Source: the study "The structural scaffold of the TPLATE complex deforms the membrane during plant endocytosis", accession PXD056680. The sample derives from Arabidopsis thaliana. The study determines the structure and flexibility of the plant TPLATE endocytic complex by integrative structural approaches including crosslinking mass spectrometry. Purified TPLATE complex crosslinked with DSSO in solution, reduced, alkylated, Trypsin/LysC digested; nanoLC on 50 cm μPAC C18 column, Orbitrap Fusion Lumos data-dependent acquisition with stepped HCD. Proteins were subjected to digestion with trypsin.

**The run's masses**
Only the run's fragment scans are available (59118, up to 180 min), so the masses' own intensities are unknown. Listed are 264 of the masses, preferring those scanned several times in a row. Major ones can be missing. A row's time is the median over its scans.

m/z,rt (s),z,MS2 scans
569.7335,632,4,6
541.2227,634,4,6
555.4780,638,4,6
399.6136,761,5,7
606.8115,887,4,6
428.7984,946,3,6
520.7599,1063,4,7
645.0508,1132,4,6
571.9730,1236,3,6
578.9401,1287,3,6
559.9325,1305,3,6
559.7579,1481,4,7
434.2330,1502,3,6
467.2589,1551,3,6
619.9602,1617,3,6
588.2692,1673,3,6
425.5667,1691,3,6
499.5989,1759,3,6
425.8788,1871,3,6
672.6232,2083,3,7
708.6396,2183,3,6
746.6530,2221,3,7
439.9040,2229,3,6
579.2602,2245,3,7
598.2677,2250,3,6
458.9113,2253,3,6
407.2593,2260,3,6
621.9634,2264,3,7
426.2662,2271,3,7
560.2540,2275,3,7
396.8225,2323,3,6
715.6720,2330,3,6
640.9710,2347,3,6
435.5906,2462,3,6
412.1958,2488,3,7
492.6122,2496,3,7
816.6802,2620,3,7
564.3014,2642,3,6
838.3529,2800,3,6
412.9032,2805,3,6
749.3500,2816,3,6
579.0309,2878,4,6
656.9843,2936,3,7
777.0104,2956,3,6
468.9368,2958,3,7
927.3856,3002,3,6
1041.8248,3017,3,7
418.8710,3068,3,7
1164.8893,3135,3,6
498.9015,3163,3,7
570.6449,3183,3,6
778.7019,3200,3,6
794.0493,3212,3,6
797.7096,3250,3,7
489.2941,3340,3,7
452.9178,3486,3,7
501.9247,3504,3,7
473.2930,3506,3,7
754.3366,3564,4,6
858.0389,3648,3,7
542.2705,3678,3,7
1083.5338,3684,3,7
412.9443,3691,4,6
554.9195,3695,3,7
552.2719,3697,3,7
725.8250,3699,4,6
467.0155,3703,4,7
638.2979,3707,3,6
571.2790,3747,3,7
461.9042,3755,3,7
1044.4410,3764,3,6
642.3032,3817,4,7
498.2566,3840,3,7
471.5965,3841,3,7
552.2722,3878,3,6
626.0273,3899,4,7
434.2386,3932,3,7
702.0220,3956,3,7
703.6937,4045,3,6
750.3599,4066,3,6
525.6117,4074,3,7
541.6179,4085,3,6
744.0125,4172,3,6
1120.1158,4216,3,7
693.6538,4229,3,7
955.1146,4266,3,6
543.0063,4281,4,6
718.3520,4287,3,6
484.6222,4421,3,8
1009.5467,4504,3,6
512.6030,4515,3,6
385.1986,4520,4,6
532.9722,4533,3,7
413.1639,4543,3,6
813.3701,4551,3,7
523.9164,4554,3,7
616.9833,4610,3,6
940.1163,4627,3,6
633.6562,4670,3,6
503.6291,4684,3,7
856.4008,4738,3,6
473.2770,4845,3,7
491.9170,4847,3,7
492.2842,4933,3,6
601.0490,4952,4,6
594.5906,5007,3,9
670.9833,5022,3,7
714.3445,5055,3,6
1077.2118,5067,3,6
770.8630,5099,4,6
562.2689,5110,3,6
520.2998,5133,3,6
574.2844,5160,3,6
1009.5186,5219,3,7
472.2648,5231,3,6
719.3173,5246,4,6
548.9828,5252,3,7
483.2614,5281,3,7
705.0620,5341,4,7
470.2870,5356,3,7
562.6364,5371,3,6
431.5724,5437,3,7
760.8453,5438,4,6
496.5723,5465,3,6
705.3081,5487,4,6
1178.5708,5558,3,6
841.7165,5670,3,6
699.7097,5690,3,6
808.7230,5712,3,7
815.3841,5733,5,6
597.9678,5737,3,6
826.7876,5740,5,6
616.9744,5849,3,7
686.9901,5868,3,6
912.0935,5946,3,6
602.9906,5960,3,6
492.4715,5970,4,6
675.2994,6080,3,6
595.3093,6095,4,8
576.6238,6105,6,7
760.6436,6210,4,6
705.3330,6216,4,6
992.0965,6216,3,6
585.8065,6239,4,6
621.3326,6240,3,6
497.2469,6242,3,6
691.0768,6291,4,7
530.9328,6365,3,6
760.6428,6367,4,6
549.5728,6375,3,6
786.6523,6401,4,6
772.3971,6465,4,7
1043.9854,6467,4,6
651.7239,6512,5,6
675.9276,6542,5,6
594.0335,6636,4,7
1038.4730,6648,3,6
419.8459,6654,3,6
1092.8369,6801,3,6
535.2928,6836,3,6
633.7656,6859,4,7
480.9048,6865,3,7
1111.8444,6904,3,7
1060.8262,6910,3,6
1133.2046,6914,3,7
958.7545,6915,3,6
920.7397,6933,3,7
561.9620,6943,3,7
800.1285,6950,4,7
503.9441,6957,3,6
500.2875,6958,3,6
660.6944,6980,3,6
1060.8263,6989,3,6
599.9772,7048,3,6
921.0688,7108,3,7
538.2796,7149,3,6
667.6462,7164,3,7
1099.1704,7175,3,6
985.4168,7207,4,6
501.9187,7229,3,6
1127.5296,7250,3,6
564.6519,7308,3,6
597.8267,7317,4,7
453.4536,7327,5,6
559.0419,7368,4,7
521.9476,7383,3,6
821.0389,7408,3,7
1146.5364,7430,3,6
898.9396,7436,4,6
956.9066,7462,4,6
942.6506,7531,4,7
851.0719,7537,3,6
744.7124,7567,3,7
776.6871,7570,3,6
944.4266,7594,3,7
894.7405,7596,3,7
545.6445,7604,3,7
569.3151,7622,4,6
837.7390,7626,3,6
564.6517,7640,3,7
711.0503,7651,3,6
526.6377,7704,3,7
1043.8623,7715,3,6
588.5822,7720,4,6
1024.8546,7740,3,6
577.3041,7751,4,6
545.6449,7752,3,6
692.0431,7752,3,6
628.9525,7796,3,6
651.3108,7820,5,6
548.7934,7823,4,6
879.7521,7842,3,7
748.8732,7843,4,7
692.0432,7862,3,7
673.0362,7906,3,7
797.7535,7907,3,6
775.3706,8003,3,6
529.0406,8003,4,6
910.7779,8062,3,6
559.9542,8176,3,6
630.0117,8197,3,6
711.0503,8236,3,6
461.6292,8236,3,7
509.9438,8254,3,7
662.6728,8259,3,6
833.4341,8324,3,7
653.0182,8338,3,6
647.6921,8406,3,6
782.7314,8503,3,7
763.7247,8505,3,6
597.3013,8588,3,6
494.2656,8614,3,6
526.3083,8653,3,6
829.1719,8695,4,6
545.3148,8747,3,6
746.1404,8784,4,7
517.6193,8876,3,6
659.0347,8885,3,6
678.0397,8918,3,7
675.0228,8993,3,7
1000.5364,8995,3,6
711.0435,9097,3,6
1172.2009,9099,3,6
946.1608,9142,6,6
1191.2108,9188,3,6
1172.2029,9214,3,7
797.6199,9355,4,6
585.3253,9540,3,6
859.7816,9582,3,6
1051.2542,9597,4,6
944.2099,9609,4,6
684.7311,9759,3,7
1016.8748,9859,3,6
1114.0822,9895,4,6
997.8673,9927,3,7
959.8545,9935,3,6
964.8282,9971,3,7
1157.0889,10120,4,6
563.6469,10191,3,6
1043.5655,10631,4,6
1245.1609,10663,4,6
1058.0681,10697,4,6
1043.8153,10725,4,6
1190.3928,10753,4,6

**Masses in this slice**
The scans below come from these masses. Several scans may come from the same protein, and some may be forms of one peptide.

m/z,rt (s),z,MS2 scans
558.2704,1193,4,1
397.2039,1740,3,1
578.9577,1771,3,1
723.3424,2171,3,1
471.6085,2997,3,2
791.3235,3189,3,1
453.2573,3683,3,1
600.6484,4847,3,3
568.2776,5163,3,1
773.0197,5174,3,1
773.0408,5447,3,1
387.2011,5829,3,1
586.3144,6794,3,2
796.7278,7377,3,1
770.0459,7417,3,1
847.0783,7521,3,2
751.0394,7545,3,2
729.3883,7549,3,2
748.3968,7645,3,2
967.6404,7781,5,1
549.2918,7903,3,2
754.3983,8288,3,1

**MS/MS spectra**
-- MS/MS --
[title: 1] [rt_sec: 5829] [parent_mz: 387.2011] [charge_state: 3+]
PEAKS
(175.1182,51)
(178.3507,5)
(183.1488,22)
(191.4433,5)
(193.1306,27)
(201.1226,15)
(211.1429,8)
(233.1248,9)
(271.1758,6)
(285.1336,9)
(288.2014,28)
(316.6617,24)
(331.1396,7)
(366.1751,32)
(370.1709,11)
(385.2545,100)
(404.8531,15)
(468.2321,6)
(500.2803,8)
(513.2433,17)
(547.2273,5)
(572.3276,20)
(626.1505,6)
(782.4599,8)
Best match: DLHFFDPLR
P(correct): 99%
Source protein: Uncharacterized protein F4M15.4 (F4M15.4, Q9C6T6)
Fragment assignments: 175.1182: y1, 183.1488: internal PL-CO, 193.1306: y3^2, 201.1226: a2, 211.1429: internal PL, 271.1758: y2-NH3, 285.1336: internal HF, 288.2014: y2, 366.1751: b3, 385.2545: y3, 500.2803: y4, 513.2433: b4, 547.2273: internal HFFD

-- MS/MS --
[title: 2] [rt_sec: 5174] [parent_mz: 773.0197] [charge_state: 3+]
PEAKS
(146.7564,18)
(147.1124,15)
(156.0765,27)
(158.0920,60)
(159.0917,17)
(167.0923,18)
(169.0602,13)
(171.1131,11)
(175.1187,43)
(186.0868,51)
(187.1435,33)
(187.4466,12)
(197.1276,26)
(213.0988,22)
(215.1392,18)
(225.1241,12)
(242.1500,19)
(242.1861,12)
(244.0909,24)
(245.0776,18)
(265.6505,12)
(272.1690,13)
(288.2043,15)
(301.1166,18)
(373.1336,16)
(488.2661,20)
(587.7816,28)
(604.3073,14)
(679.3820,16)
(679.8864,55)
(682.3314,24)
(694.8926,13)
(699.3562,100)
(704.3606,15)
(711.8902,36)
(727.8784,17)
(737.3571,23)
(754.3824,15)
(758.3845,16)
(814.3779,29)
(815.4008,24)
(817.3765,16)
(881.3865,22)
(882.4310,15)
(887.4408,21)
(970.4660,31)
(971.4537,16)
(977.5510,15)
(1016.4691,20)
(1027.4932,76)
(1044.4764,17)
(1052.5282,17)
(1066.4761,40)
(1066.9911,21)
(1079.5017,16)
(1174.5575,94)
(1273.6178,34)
Best match: NADEEEGGELVFGGVDPNH[+57.0215]FK
P(correct): 70%
Alternative assignments: another sequence or form (30%)
Source protein: Aspartic proteinase A1 (APA1, O65390), if the peptide is right
Fragment assignments: 147.1124: y1, 158.0920: a2, 169.0602: b2-NH3, 186.0868: b2, 244.0909: internal EGG, 245.0776: internal DE, 301.1166: b3, 373.1336: internal EEGG, 488.2661: y3, 587.7816: y10^2, 682.3314: y5-NH3, 699.3562: y5, 758.3845: y13^2, 814.3779: y6, 815.4008: y15^2, 970.4660: y8, 1027.4932: y9, 1066.4761: y19^2, 1174.5575: y10, 1273.6178: y11

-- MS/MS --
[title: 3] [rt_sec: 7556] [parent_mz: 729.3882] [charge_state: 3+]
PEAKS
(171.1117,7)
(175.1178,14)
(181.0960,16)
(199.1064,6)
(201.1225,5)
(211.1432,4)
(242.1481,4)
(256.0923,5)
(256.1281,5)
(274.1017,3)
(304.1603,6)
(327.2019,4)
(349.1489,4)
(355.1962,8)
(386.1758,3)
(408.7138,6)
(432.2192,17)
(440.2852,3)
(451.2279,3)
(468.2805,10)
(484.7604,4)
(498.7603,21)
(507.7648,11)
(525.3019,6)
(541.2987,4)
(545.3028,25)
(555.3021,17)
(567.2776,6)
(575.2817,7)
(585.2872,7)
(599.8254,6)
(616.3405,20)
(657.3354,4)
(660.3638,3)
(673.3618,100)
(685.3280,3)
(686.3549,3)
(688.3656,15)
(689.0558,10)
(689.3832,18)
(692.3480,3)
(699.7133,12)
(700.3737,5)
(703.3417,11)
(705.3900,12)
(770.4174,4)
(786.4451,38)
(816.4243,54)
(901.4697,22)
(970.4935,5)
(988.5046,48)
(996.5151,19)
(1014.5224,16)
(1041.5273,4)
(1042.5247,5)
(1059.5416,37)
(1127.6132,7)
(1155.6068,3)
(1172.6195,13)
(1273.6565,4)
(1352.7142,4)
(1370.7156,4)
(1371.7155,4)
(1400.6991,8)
Best match: IPSAVGYQPTLASDLGALQER
P(correct): 98%
Source protein: ATP synthase subunit beta-1, mitochondrial (At5g08670, P83483) (or a close relative)
Fragment assignments: 171.1117: internal AV, 175.1178: y1, 181.0960: internal PT-H2O, 199.1064: internal PT, 211.1432: b2, 242.1481: internal LQ, 256.0923: internal ASD-H2O, 256.1281: internal PSA, 274.1017: internal ASD, 304.1603: y2, 349.1489: internal GYQ, 355.1962: internal PSAV, 432.2192: y3, 440.2852: a5, 468.2805: b5, 525.3019: b6, 545.3028: y4, 575.2817: internal PSAVGY, 585.2872: internal PTLASD, 616.3405: y5, 673.3618: y6, 688.3656: b7, 786.4451: y7, 816.4243: b8, 901.4697: y8, 970.4935: y9-H2O, 988.5046: y9, 996.5151: b10-H2O, 1014.5224: b10, 1041.5273: y10-H2O, 1042.5247: y10-H2O 13C, 1059.5416: y10, 1127.6132: b11, 1155.6068: y11-NH3, 1172.6195: y11, 1352.7142: y13-H2O, 1370.7156: y13, 1371.7155: y13 13C, 1400.6991: b14

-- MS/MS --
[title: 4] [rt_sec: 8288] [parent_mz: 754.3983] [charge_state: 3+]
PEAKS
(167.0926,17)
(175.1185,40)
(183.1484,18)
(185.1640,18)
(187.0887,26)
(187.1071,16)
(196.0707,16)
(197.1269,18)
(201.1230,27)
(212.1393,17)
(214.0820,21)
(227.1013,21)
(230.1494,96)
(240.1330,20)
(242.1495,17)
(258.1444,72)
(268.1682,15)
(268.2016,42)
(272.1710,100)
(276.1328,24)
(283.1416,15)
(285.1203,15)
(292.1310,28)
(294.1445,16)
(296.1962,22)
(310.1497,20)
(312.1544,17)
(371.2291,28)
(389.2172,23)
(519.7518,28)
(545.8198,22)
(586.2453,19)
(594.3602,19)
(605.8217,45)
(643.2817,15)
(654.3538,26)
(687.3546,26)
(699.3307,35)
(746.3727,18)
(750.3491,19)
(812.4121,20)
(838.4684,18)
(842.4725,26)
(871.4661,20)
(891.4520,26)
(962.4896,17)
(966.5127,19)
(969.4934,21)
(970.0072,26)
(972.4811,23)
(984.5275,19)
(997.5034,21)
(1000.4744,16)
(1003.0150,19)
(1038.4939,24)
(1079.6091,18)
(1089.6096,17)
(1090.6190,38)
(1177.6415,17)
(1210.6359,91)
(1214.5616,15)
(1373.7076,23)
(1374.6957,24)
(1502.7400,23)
Best match: [+57.0215]-SLLFQIEYPEIEDNIKPR
P(correct): 40%
Alternative assignments: another sequence or form (60%)
Source protein: hypothetical protein (AT9943_LOCUS8299, A0A7G2EEZ1), if the peptide is right
Fragment assignments: 175.1185: y1, 230.1494: a2, 240.1330: b2-H2O, 258.1444: b2, 272.1710: y2, 371.2291: b3, 389.2172: internal LFQ, 605.8217: y10^2, 687.3546: y11^2, 871.4661: y7, 1210.6359: y10, 1373.7076: y11, 1502.7400: y12

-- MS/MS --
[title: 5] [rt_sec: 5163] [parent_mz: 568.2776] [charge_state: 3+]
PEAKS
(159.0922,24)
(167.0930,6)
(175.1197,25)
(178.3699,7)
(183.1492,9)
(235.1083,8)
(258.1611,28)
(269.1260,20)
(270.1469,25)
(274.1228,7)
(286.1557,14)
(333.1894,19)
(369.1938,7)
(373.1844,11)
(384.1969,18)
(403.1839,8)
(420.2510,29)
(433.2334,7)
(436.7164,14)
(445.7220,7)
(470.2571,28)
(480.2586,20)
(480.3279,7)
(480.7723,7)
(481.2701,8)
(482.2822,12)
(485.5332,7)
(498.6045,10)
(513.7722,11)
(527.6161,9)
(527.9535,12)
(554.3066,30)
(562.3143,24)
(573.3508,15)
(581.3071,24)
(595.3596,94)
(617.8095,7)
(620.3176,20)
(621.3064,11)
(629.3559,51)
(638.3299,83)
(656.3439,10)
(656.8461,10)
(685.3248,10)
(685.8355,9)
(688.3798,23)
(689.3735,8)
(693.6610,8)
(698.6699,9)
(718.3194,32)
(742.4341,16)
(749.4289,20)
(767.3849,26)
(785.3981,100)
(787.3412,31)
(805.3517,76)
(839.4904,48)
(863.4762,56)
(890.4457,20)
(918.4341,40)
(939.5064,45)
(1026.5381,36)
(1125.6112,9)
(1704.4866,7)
Best match: FRDPSDSIFGTFGTR
P(correct): 99%
Source protein: Exocyst complex component SEC15B (SEC15B, F4JHH5)
Fragment assignments: 175.1197: y1, 333.1894: y3, 384.1969: y7-H2O^2, 403.1839: b7^2, 480.2586: y4, 581.3071: y5, 620.3176: y6-H2O, 621.3064: y6-NH3, 638.3299: y6, 718.3194: b6, 767.3849: y7-H2O, 785.3981: y7, 787.3412: b7-H2O, 805.3517: b7, 890.4457: a8, 918.4341: b8

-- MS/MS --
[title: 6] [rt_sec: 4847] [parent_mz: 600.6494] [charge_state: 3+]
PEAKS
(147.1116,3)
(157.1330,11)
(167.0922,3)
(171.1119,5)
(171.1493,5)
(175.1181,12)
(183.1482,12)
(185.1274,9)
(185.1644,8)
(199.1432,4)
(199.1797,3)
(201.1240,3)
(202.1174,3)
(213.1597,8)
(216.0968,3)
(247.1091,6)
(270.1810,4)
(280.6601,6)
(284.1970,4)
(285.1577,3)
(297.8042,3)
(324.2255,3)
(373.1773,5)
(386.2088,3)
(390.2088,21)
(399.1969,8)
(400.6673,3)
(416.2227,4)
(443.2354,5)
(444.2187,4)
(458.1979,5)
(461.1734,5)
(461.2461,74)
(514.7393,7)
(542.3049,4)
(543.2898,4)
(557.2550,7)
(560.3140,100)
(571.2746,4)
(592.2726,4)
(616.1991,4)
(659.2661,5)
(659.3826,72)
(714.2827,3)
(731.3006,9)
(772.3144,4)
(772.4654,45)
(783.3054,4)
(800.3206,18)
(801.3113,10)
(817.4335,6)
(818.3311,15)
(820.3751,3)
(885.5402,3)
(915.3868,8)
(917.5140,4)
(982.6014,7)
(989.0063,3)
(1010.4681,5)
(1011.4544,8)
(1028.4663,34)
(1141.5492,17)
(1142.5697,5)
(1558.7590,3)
Best match: none found

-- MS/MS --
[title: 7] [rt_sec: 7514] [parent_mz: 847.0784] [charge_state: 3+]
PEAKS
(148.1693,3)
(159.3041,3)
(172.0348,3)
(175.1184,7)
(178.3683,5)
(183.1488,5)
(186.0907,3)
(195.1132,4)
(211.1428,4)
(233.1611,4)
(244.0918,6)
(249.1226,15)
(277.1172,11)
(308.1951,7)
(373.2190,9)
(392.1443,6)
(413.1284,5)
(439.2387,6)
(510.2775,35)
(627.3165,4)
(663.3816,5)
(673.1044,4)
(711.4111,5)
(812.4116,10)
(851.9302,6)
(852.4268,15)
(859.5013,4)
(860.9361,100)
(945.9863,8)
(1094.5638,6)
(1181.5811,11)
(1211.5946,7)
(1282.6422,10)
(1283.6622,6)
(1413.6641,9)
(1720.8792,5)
Best match: FEDQEGLPPIMTSLEVQDHPTR
P(correct): 99%
Source protein: ATP synthase subunit beta-1, mitochondrial (At5g08670, P83483) (or a close relative)
Fragment assignments: 175.1184: y1, 183.1488: internal LP-CO, 195.1132: internal PP, 211.1428: internal LP, 244.0918: internal DQ, 249.1226: a2, 277.1172: b2, 308.1951: internal LPP, 373.2190: y3, 392.1443: b3, 439.2387: internal PPIM, 510.2775: y4, 627.3165: internal PPIMTS, 812.4116: y14^2, 851.9302: y15-H2O^2, 852.4268: y7, 860.9361: y15^2, 945.9863: y17^2, 1094.5638: y9, 1181.5811: y10, 1282.6422: y11, 1413.6641: y12, 1720.8792: y15

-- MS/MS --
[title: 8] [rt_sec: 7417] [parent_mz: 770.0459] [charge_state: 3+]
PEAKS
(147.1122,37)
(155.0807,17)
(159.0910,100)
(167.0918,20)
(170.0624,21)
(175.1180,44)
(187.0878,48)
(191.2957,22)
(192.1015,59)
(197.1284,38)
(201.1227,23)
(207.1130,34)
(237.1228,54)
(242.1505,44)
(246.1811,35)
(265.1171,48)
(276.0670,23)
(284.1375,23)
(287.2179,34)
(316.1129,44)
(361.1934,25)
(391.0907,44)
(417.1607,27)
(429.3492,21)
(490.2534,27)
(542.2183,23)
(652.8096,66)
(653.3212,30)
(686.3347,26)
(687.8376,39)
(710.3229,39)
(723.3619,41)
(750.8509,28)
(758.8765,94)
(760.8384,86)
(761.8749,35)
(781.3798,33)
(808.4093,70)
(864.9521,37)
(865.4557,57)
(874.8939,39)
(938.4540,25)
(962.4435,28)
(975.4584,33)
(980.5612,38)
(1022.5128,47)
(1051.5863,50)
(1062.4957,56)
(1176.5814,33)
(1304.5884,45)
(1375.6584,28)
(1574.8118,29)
Best match: YTDEALVAAAQLSH[+57.0215]QYISDR
P(correct): 90%
Source protein: Chaperone protein ClpC2, chloroplastic (CLPC2, Q9SXJ7)
Fragment assignments: 175.1180: y1, 237.1228: a2, 242.1505: internal VAA, 265.1171: b2, 316.1129: internal DEA, 417.1607: internal TDEA, 653.3212: y5, 687.8376: y11^2, 723.3619: y12^2, 758.8765: y13^2, 781.3798: y6, 808.4093: y14^2, 864.9521: y15^2, 865.4557: y15^2 13C, 975.4584: y7, 1022.5128: y18^2, 1062.4957: y8

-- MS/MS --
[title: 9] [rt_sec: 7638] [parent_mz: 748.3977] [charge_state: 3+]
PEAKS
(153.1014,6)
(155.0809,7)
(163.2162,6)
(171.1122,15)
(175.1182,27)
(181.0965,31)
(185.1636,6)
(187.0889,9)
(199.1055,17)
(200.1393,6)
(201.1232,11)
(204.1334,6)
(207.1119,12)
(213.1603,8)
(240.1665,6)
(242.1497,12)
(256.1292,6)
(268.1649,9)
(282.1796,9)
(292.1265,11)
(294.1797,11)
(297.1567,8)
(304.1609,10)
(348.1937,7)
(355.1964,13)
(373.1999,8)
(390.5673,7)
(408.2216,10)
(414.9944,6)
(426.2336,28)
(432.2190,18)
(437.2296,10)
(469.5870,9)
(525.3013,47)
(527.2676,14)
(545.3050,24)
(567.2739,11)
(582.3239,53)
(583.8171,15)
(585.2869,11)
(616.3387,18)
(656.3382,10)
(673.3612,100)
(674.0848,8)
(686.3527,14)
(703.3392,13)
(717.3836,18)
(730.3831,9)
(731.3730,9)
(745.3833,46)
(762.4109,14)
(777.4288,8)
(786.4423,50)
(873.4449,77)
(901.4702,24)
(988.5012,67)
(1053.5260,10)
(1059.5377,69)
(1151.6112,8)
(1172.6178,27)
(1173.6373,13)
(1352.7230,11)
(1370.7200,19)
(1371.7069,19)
Relative to scan 3, this peptide measures about 57.03 Da heavier. The peaks in common include that scan's y5, y6, y7, y8, y9, y10, y11 and y13. Shifted by that mass: scan 3's b2 to 268.1649, b5 to 525.3013, b6 to 582.3239, b7 to 745.3833, b8 to 873.4449.
Best match: [+57.0215]-IPSAVGYQPTLASDLGALQER
P(correct): 90%
Source protein: ATP synthase subunit beta-1, mitochondrial (At5g08670, P83483) (or a close relative)
Fragment assignments: 171.1122: b1, 175.1182: y1, 181.0965: internal PT-H2O, 199.1055: internal PT, 240.1665: a2, 242.1497: internal LQ, 256.1292: internal PSA, 268.1649: b2, 292.1265: internal YQ, 304.1609: y2, 355.1964: b3, 408.2216: b4-H2O, 426.2336: b4, 432.2190: y3, 525.3013: b5, 545.3050: y4, 582.3239: b6, 585.2869: internal PTLASD, 616.3387: y5, 656.3382: y6-NH3, 673.3612: y6, 745.3833: b7, 786.4423: y7, 873.4449: b8, 901.4702: y8, 988.5012: y9, 1053.5260: b10-H2O, 1059.5377: y10, 1172.6178: y11, 1352.7230: y13-H2O, 1370.7200: y13

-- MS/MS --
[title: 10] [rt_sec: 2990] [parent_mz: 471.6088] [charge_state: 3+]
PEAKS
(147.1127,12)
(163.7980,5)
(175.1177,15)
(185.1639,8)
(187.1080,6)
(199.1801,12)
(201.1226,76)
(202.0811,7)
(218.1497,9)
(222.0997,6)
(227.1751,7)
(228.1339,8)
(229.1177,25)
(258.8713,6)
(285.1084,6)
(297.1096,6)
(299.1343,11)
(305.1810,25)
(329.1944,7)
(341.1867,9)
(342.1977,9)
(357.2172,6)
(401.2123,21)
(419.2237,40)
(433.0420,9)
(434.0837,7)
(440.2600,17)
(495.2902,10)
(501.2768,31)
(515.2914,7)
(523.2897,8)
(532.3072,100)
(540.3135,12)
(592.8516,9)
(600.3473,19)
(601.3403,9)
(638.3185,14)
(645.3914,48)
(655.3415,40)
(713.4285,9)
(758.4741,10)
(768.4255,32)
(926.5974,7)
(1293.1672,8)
Best match: DIKPSNLLINSAK
P(correct): 99%
Source protein: Mitogen-activated protein kinase kinase 4 (MKK4, O80397) (or a close relative)
Fragment assignments: 147.1127: y1, 199.1801: internal LL-CO, 201.1226: a2, 202.0811: internal SN, 218.1497: y2, 227.1751: internal LL, 228.1339: internal NL, 229.1177: b2, 299.1343: internal PSN, 305.1810: y3, 401.2123: y4-H2O, 419.2237: y4, 523.2897: b5-H2O, 532.3072: y5, 592.8516: y11^2, 638.3185: b6-NH3, 645.3914: y6, 655.3415: b6, 758.4741: y7, 768.4255: b7

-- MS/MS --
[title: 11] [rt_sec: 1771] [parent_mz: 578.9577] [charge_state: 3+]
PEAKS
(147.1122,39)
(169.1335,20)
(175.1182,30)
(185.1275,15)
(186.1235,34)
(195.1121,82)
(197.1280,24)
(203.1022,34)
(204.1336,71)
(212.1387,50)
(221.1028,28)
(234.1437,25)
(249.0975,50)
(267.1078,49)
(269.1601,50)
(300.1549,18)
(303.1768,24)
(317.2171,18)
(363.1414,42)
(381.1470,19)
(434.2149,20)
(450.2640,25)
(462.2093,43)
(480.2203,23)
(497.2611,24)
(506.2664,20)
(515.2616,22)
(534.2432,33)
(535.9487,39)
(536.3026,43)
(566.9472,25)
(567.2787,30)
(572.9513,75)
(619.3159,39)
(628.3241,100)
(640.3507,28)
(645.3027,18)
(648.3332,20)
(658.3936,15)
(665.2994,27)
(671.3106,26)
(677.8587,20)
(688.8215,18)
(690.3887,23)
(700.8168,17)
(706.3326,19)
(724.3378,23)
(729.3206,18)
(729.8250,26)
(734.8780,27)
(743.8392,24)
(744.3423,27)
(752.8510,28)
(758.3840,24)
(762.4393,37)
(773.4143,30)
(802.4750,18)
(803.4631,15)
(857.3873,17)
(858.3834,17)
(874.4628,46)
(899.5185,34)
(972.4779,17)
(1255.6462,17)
Best match: EHNVPFHTDAAQAIGK
P(correct): 99%
Source protein: Cysteine desulfurase, mitochondrial (NIFS1, O49543)
Fragment assignments: 147.1122: y1, 169.1335: internal VP-CO, 185.1275: internal AI, 186.1235: y2-H2O, 197.1280: internal VP, 204.1336: y2, 249.0975: b2-H2O, 267.1078: b2, 317.2171: y3, 363.1414: b3-H2O, 381.1470: b3, 462.2093: b4-H2O, 480.2203: b4, 497.2611: y10-H2O^2, 506.2664: y10^2, 572.9513: parent-H2O^3, 619.3159: y12-H2O^2, 628.3241: y12^2, 658.3936: y7, 665.2994: b12-H2O^2, 677.8587: y13^2, 700.8168: b13-H2O^2, 706.3326: b6-H2O, 724.3378: b6, 734.8780: y14^2, 773.4143: y8, 874.4628: y9, 1255.6462: y12

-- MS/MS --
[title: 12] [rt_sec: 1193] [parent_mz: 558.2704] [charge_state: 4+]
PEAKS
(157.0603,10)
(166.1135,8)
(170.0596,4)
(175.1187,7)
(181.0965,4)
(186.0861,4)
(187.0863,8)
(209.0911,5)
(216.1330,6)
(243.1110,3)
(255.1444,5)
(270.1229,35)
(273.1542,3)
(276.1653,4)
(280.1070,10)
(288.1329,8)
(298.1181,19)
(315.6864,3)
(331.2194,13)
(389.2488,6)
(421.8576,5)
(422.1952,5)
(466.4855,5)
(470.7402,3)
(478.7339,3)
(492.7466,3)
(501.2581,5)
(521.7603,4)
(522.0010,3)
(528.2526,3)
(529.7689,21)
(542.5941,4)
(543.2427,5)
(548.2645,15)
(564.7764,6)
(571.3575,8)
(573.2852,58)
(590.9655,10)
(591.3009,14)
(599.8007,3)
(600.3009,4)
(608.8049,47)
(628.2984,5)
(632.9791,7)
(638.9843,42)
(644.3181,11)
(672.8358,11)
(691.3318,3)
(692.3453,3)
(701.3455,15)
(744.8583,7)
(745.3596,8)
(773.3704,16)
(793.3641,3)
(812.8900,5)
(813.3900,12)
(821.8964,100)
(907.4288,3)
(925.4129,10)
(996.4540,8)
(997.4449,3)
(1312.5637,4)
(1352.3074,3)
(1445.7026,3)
Best match: EWGSKPGSGGAASGQNEAIDRR
P(correct): 99%
Source protein: hypothetical protein (AT9943_LOCUS8299, A0A7G2EEZ1)
Fragment assignments: 166.1135: y2^2, 175.1187: y1, 186.0861: internal GQ, 216.1330: internal SK, 255.1444: internal GSK-H2O, 273.1542: internal GSK, 288.1329: a2, 298.1181: b2-H2O, 315.6864: y5^2, 331.2194: y2, 492.7466: y8-NH3^2, 501.2581: y8^2, 529.7689: y9^2, 548.2645: y17^3, 564.7764: y10-NH3^2, 573.2852: y10^2, 590.9655: y18^3, 591.3009: y18^3 13C, 599.8007: y11-H2O^2, 600.3009: y11-H2O^2 13C, 608.8049: y11^2, 638.9843: y20^3, 644.3181: y12^2, 672.8358: y13^2, 692.3453: y14-H2O^2, 701.3455: y14^2, 744.8583: y15^2, 745.3596: y15^2 13C, 773.3704: y16^2, 812.8900: y17-H2O^2, 813.3900: y17-NH3^2, 821.8964: y17^2, 925.4129: b10-H2O, 996.4540: b11-H2O, 997.4449: b11-NH3

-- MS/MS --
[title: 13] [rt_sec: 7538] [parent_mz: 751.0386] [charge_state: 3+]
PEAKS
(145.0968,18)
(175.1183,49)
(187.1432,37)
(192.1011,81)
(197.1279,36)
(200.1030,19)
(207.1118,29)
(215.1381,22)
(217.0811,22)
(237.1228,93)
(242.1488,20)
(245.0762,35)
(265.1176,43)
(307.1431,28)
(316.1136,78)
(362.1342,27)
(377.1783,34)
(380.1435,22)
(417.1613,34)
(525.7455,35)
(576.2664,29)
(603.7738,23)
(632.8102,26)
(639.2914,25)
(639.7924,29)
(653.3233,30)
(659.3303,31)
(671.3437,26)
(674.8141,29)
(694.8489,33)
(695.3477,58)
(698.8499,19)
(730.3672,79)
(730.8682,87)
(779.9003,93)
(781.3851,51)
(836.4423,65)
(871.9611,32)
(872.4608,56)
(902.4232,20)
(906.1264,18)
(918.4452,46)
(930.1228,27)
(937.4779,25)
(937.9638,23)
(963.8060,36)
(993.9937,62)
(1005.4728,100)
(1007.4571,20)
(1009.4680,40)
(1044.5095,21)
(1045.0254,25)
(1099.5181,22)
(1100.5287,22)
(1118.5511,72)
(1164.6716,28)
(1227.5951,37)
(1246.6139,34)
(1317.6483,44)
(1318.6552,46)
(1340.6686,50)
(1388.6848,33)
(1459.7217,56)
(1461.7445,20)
Relative to scan 8, this peptide measures about 57.02 Da lighter. The peaks in common include scan 8's b2, y1, y5 and y6. Shifted by that mass, divided by the ion's charge: scan 8's y7 to 918.4452, y11^2 to 659.3303, y12^2 to 694.8489, y13^2 to 730.3672, y14^2 to 779.9003.
Best match: YTDEALVAAAQLSHQYISDR
P(correct): 99%
Source protein: Chaperone protein ClpC2, chloroplastic (CLPC2, Q9SXJ7)
Fragment assignments: 175.1183: y1, 200.1030: internal AQ, 217.0811: internal TD, 237.1228: a2, 242.1488: internal QL, 245.0762: internal DE, 265.1176: b2, 316.1136: internal DEA, 362.1342: b3-H2O, 377.1783: y3, 380.1435: b3, 417.1613: internal TDEA, 653.3233: y5, 659.3303: y11^2, 694.8489: y12^2, 730.3672: y13^2, 730.8682: y13^2 13C, 779.9003: y14^2, 781.3851: y6, 836.4423: y15^2, 871.9611: y16^2, 872.4608: y16^2 13C, 918.4452: y7, 937.9638: b17^2, 993.9937: y18^2, 1044.5095: y19^2, 1118.5511: y9, 1246.6139: b12, 1317.6483: y11, 1318.6552: y11 13C, 1388.6848: y12, 1459.7217: y13

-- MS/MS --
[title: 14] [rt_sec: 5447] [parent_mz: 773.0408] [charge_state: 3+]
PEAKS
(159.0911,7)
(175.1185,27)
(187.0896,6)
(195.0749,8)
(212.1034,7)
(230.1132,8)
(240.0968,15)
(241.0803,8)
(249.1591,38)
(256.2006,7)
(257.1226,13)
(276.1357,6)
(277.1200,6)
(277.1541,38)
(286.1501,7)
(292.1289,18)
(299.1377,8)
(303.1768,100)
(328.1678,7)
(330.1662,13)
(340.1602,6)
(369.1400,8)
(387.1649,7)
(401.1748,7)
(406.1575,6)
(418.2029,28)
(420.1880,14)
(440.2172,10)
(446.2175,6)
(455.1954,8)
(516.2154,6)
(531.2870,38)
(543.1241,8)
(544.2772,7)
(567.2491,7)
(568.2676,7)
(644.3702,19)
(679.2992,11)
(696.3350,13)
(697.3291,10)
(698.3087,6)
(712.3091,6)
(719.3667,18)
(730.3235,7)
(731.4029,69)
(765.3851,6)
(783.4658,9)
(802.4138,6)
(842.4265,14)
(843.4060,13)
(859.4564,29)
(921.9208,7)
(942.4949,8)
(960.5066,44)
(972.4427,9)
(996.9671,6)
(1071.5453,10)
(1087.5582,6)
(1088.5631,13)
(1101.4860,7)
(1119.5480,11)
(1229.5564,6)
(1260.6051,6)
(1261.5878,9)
Best match: IYYQQFEEQQTQSLIDQR
P(correct): 99%
Source protein: U1 small nuclear ribonucleoprotein C (At4g03120, Q56XE4)
Fragment assignments: 175.1185: y1, 212.1034: internal QT-H2O, 230.1132: internal QT, 249.1591: a2, 257.1226: internal QQ, 276.1357: internal QF, 277.1200: internal FE, 277.1541: b2, 286.1501: y2-NH3, 292.1289: internal YQ, 303.1768: y2, 401.1748: y3-NH3, 406.1575: internal FEE, 418.2029: y3, 420.1880: internal YQQ, 440.2172: b3, 531.2870: y4, 644.3702: y5, 696.3350: b5, 731.4029: y6, 842.4265: y7-NH3, 843.4060: b6, 859.4564: y7, 942.4949: y8-H2O, 960.5066: y8, 972.4427: b7, 1071.5453: y9-NH3, 1088.5631: y9, 1101.4860: b8

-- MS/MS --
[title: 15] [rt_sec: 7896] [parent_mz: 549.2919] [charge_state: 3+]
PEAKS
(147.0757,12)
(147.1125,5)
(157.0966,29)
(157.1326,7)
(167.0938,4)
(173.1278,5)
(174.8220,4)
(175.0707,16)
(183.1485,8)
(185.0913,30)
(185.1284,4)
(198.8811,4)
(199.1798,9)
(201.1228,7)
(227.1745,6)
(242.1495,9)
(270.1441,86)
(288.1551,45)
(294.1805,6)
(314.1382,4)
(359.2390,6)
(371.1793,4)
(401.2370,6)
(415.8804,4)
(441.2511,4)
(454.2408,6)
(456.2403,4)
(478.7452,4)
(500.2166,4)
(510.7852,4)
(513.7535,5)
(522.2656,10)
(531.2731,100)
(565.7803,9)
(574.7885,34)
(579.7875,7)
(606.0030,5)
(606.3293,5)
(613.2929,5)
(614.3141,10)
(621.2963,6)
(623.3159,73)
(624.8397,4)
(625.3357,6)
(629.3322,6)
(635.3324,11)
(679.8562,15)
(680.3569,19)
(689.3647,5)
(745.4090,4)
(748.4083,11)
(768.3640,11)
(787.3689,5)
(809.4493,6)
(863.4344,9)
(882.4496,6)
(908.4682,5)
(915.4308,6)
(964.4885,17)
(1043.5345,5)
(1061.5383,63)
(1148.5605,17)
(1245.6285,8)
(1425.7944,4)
Best match: SSLLPSPTDLH[+57.0215]FFK
P(correct): 90%
Source protein: Eukaryotic translation initiation factor NCBP (NCBP, Q9FK59)
Fragment assignments: 147.0757: a2, 147.1125: y1, 157.0966: internal PS-CO, 173.1278: internal SL-CO, 175.0707: b2, 185.0913: internal PS, 199.1798: internal LL-CO, 201.1228: internal SL, 227.1745: internal LL, 270.1441: b3-H2O, 288.1551: b3, 294.1805: y2, 401.2370: b4, 441.2511: y3, 522.2656: y8-H2O^2, 531.2731: y8^2, 565.7803: y9-H2O^2, 574.7885: y9^2, 614.3141: y10-H2O^2, 621.2963: internal PTDLH[+57.0215], 623.3159: y10^2, 635.3324: y4, 679.8562: y11^2, 680.3569: y11^2 13C, 748.4083: y5, 768.3640: internal PTDLH[+57.0215]F, 863.4344: y6, 964.4885: y7, 1043.5345: y8-H2O, 1061.5383: y8, 1148.5605: y9, 1245.6285: y10

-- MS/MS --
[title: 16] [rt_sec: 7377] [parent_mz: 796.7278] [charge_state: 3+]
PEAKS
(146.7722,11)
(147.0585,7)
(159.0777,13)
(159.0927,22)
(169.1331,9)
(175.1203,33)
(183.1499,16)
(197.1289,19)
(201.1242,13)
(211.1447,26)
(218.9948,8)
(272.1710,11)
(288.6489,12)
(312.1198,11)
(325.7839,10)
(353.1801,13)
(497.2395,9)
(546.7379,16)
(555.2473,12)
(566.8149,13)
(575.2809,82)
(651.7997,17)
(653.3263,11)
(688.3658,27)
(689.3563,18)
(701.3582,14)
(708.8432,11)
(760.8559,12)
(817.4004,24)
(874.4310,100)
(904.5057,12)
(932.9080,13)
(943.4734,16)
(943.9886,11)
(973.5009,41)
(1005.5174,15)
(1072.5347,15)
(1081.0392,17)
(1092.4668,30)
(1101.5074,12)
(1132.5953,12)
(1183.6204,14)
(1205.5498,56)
Best match: LDFQSDDRDLPLVGEIPSSER
P(correct): 90%
Source protein: Protein transport protein SEC31 homolog B (SEC31B, Q8L611)
Fragment assignments: 175.1203: y1, 183.1499: internal LP-CO, 201.1242: a2, 211.1447: internal LP, 546.7379: b9^2, 575.2809: y5, 651.7997: b11^2, 688.3658: y6, 817.4004: y7, 874.4310: y8, 973.5009: y9, 1092.4668: b9, 1205.5498: b10

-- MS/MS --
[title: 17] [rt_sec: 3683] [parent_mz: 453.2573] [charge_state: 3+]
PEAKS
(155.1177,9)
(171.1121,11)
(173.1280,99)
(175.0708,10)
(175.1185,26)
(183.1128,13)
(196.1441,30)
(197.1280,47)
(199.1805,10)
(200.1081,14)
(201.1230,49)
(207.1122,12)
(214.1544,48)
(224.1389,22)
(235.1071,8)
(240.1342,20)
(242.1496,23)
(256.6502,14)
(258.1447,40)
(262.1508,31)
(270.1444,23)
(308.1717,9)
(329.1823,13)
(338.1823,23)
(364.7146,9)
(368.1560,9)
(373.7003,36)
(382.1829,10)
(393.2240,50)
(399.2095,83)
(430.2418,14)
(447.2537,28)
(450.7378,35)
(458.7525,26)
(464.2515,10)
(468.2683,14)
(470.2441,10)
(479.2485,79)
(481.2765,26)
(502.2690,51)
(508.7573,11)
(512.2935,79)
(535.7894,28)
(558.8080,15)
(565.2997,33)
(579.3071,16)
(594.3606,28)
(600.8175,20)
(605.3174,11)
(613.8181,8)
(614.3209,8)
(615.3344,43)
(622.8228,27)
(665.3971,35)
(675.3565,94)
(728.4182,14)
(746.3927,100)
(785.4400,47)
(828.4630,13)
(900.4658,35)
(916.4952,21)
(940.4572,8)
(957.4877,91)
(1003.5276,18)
Best match: QILSGLAYLHSR
P(correct): 99%
Source protein: Mitogen-activated protein kinase kinase 4 (MKK4, O80397)
Fragment assignments: 171.1121: internal GL, 173.1280: internal LS-CO, 175.1185: y1, 183.1128: internal LS-H2O, 200.1081: y3^2, 201.1230: internal LS, 207.1122: internal AY-CO, 214.1544: a2, 224.1389: b2-H2O, 235.1071: internal AY, 240.1342: internal LSG-H2O, 242.1496: b2, 256.6502: y4^2, 258.1447: internal LSG, 262.1508: y2, 329.1823: internal SGLA, 338.1823: y5^2, 373.7003: y6^2, 382.1829: y3-NH3, 399.2095: y3, 430.2418: y7^2, 447.2537: parent-H2O^3, 458.7525: y8^2, 481.2765: b5-H2O, 502.2690: y9^2, 512.2935: y4, 558.8080: y10^2, 594.3606: b6-H2O, 665.3971: b7-H2O, 675.3565: y5, 746.3927: y6, 828.4630: b8-H2O, 916.4952: y8, 1003.5276: y9

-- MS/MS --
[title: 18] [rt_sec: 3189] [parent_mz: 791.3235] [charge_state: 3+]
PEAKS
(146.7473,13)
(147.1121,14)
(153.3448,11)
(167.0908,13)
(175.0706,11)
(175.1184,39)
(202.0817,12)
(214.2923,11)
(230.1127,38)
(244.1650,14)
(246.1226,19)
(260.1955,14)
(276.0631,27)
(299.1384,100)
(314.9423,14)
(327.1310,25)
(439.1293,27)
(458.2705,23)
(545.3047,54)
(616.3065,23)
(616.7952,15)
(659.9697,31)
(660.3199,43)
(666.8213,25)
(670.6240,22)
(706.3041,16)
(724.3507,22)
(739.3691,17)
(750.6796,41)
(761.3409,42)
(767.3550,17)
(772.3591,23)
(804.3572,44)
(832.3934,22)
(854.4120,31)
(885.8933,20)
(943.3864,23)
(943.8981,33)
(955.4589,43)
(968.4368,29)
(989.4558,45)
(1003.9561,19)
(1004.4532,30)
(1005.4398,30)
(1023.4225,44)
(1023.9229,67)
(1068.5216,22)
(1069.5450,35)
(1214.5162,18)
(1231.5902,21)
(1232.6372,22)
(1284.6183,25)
Best match: YYC[+57.0215]DYC[+57.0215]DTYLTH[+57.0215]DSPSVR
P(correct): 90%
Source protein: U1 small nuclear ribonucleoprotein C (At4g03120, Q56XE4)
Fragment assignments: 175.1184: y1, 276.0631: internal C[+57.0215]D, 299.1384: a2, 327.1310: b2, 439.1293: internal YC[+57.0215]D, 458.2705: y4, 545.3047: y5, 616.3065: y10^2, 660.3199: y6, 666.8213: y11^2, 724.3507: y12^2, 804.3572: y13^2, 854.4120: y7, 885.8933: y14^2, 943.3864: y15^2, 955.4589: y8, 1023.4225: y16^2, 1023.9229: y16^2 13C, 1231.5902: y10

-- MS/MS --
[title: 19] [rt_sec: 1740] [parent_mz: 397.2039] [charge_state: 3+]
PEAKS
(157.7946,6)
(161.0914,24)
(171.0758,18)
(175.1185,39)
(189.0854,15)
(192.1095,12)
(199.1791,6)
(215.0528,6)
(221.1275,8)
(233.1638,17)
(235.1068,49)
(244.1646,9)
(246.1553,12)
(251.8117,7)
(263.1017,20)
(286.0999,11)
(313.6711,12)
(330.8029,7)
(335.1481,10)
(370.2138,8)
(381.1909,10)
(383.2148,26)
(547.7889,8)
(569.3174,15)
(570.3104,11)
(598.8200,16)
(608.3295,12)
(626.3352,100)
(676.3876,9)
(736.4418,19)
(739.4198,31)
Best match: STDFLGSVHAR
P(correct): 99%
Source protein: Zinc finger CCCH domain-containing protein 46 (At3g51950, Q9SV09)
Fragment assignments: 161.0914: a2, 171.0758: b2-H2O, 175.1185: y1, 189.0854: b2, 192.1095: y3^2, 235.1068: internal DF-CO, 246.1553: y2, 263.1017: internal DF, 286.0999: b3-H2O, 313.6711: y6^2, 370.2138: y7^2, 383.2148: y3, 569.3174: y5, 608.3295: y6-H2O, 626.3352: y6, 739.4198: y7

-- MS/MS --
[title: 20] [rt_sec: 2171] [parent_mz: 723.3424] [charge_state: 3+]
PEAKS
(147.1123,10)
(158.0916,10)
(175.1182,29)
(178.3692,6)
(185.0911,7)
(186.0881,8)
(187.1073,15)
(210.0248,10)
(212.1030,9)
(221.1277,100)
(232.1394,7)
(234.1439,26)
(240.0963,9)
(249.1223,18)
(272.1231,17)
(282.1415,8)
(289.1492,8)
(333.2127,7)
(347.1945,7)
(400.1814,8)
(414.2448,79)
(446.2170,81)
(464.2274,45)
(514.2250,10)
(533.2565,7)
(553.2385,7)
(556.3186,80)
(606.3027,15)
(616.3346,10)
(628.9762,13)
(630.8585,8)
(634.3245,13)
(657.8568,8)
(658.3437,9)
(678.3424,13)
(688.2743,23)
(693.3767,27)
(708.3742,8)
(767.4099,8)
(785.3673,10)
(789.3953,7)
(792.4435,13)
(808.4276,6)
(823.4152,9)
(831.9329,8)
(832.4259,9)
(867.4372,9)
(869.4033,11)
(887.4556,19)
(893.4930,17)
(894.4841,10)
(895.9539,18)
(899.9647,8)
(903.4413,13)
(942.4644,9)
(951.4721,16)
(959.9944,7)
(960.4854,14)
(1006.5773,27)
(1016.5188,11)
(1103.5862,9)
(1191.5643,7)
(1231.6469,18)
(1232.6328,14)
Best match: not identified

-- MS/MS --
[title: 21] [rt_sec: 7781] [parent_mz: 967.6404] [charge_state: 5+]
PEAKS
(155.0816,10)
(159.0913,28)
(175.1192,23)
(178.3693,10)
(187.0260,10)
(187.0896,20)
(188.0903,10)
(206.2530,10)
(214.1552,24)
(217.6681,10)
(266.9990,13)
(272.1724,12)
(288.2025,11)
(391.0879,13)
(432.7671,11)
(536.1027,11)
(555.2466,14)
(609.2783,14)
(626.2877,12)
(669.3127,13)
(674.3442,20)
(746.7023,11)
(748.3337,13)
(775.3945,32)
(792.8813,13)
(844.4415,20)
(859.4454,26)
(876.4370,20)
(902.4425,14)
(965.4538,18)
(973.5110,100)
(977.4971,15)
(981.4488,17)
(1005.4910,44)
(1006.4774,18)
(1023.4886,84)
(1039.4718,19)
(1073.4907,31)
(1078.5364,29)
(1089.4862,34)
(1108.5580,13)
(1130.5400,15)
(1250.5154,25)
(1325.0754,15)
Best match: unassigned

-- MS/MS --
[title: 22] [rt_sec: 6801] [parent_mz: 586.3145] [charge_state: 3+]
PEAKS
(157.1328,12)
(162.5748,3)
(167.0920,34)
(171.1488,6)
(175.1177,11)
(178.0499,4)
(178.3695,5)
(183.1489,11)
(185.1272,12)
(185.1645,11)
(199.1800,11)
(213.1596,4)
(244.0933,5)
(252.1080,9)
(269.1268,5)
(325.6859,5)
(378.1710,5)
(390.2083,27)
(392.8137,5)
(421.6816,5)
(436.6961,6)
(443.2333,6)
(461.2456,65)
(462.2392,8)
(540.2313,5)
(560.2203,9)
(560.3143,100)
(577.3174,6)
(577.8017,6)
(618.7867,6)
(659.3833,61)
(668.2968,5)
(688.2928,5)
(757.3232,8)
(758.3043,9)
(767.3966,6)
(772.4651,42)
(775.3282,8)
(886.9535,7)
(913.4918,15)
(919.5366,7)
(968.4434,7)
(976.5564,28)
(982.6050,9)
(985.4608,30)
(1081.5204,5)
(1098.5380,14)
Best match: ALENEMSPILVVATNR
P(correct): 99%
Source protein: RuvB-like helicase (AT9943_LOCUS23344, A0A7G2FL66)
Fragment assignments: 157.1328: a2, 175.1177: y1, 185.1272: b2, 185.1645: internal LV-CO, 213.1596: internal LV, 244.0933: internal EN, 390.2083: y3, 443.2333: y4-H2O, 461.2456: y4, 540.2313: b5-NH3, 560.3143: y5, 659.3833: y6, 688.2928: b6, 757.3232: b7-H2O, 758.3043: b7-NH3, 772.4651: y7, 775.3282: b7, 968.4434: b9-NH3, 982.6050: y9, 985.4608: b9, 1081.5204: b10-NH3, 1098.5380: b10

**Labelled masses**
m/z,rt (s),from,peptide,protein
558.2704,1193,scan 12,EWGSKPGSGGAASGQNEAIDRR,hypothetical protein (A0A7G2EEZ1)
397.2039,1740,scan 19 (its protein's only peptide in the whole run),STDFLGSVHAR,At3g51950 (rests on one peptide)
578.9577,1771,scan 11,EHNVPFHTDAAQAIGK,NIFS1
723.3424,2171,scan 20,unlabelled,-
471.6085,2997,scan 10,DIKPSNLLINSAK,MKK4 (or a close relative)
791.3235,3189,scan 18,YYC[+57.0215]DYC[+57.0215]DTYLTH[+57.0215]DSPSVR,At4g03120
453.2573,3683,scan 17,QILSGLAYLHSR,MKK4
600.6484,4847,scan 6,unlabelled,-
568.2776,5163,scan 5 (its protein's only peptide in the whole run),FRDPSDSIFGTFGTR,SEC15B (rests on one peptide)
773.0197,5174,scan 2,NADEEEGGELVFGGVDPNH[+57.0215]FK (uncertain),"APA1, if the peptide is right"
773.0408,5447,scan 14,IYYQQFEEQQTQSLIDQR,At4g03120
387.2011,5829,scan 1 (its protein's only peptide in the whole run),DLHFFDPLR,F4M15.4 (rests on one peptide)
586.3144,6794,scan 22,ALENEMSPILVVATNR,RuvB-like helicase (A0A7G2FL66)
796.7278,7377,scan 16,LDFQSDDRDLPLVGEIPSSER,SEC31B
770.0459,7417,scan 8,YTDEALVAAAQLSH[+57.0215]QYISDR,CLPC2
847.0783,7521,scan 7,FEDQEGLPPIMTSLEVQDHPTR,At5g08670 (or a close relative)
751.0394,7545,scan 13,YTDEALVAAAQLSHQYISDR,CLPC2
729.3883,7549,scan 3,IPSAVGYQPTLASDLGALQER,At5g08670 (or a close relative)
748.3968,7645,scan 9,[+57.0215]-IPSAVGYQPTLASDLGALQER,At5g08670 (or a close relative)
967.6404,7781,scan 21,unlabelled,-
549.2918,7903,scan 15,SSLLPSPTDLH[+57.0215]FFK,NCBP
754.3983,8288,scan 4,[+57.0215]-SLLFQIEYPEIEDNIKPR (only a guess),"hypothetical protein (A0A7G2EEZ1), if the peptide is right"

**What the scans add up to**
- Scans 3, 7 and 9: 2 peptides of ATP synthase subunit beta-1, mitochondrial (At5g08670, P83483). These scans cover residues 98-119 and 352-372 of its 556 residues. Each could also come from a close relative.
- Scans 10 and 17: 2 peptides of Mitogen-activated protein kinase kinase 4 (MKK4, O80397). These scans cover residues 179-190 and 196-208 of its 366 residues. 1 of the peptides could also come from a close relative.
- Scans 14 and 18: 2 peptides of U1 small nuclear ribonucleoprotein C (At4g03120, Q56XE4). These scans cover residues 4-21 and 36-53 of its 207 residues.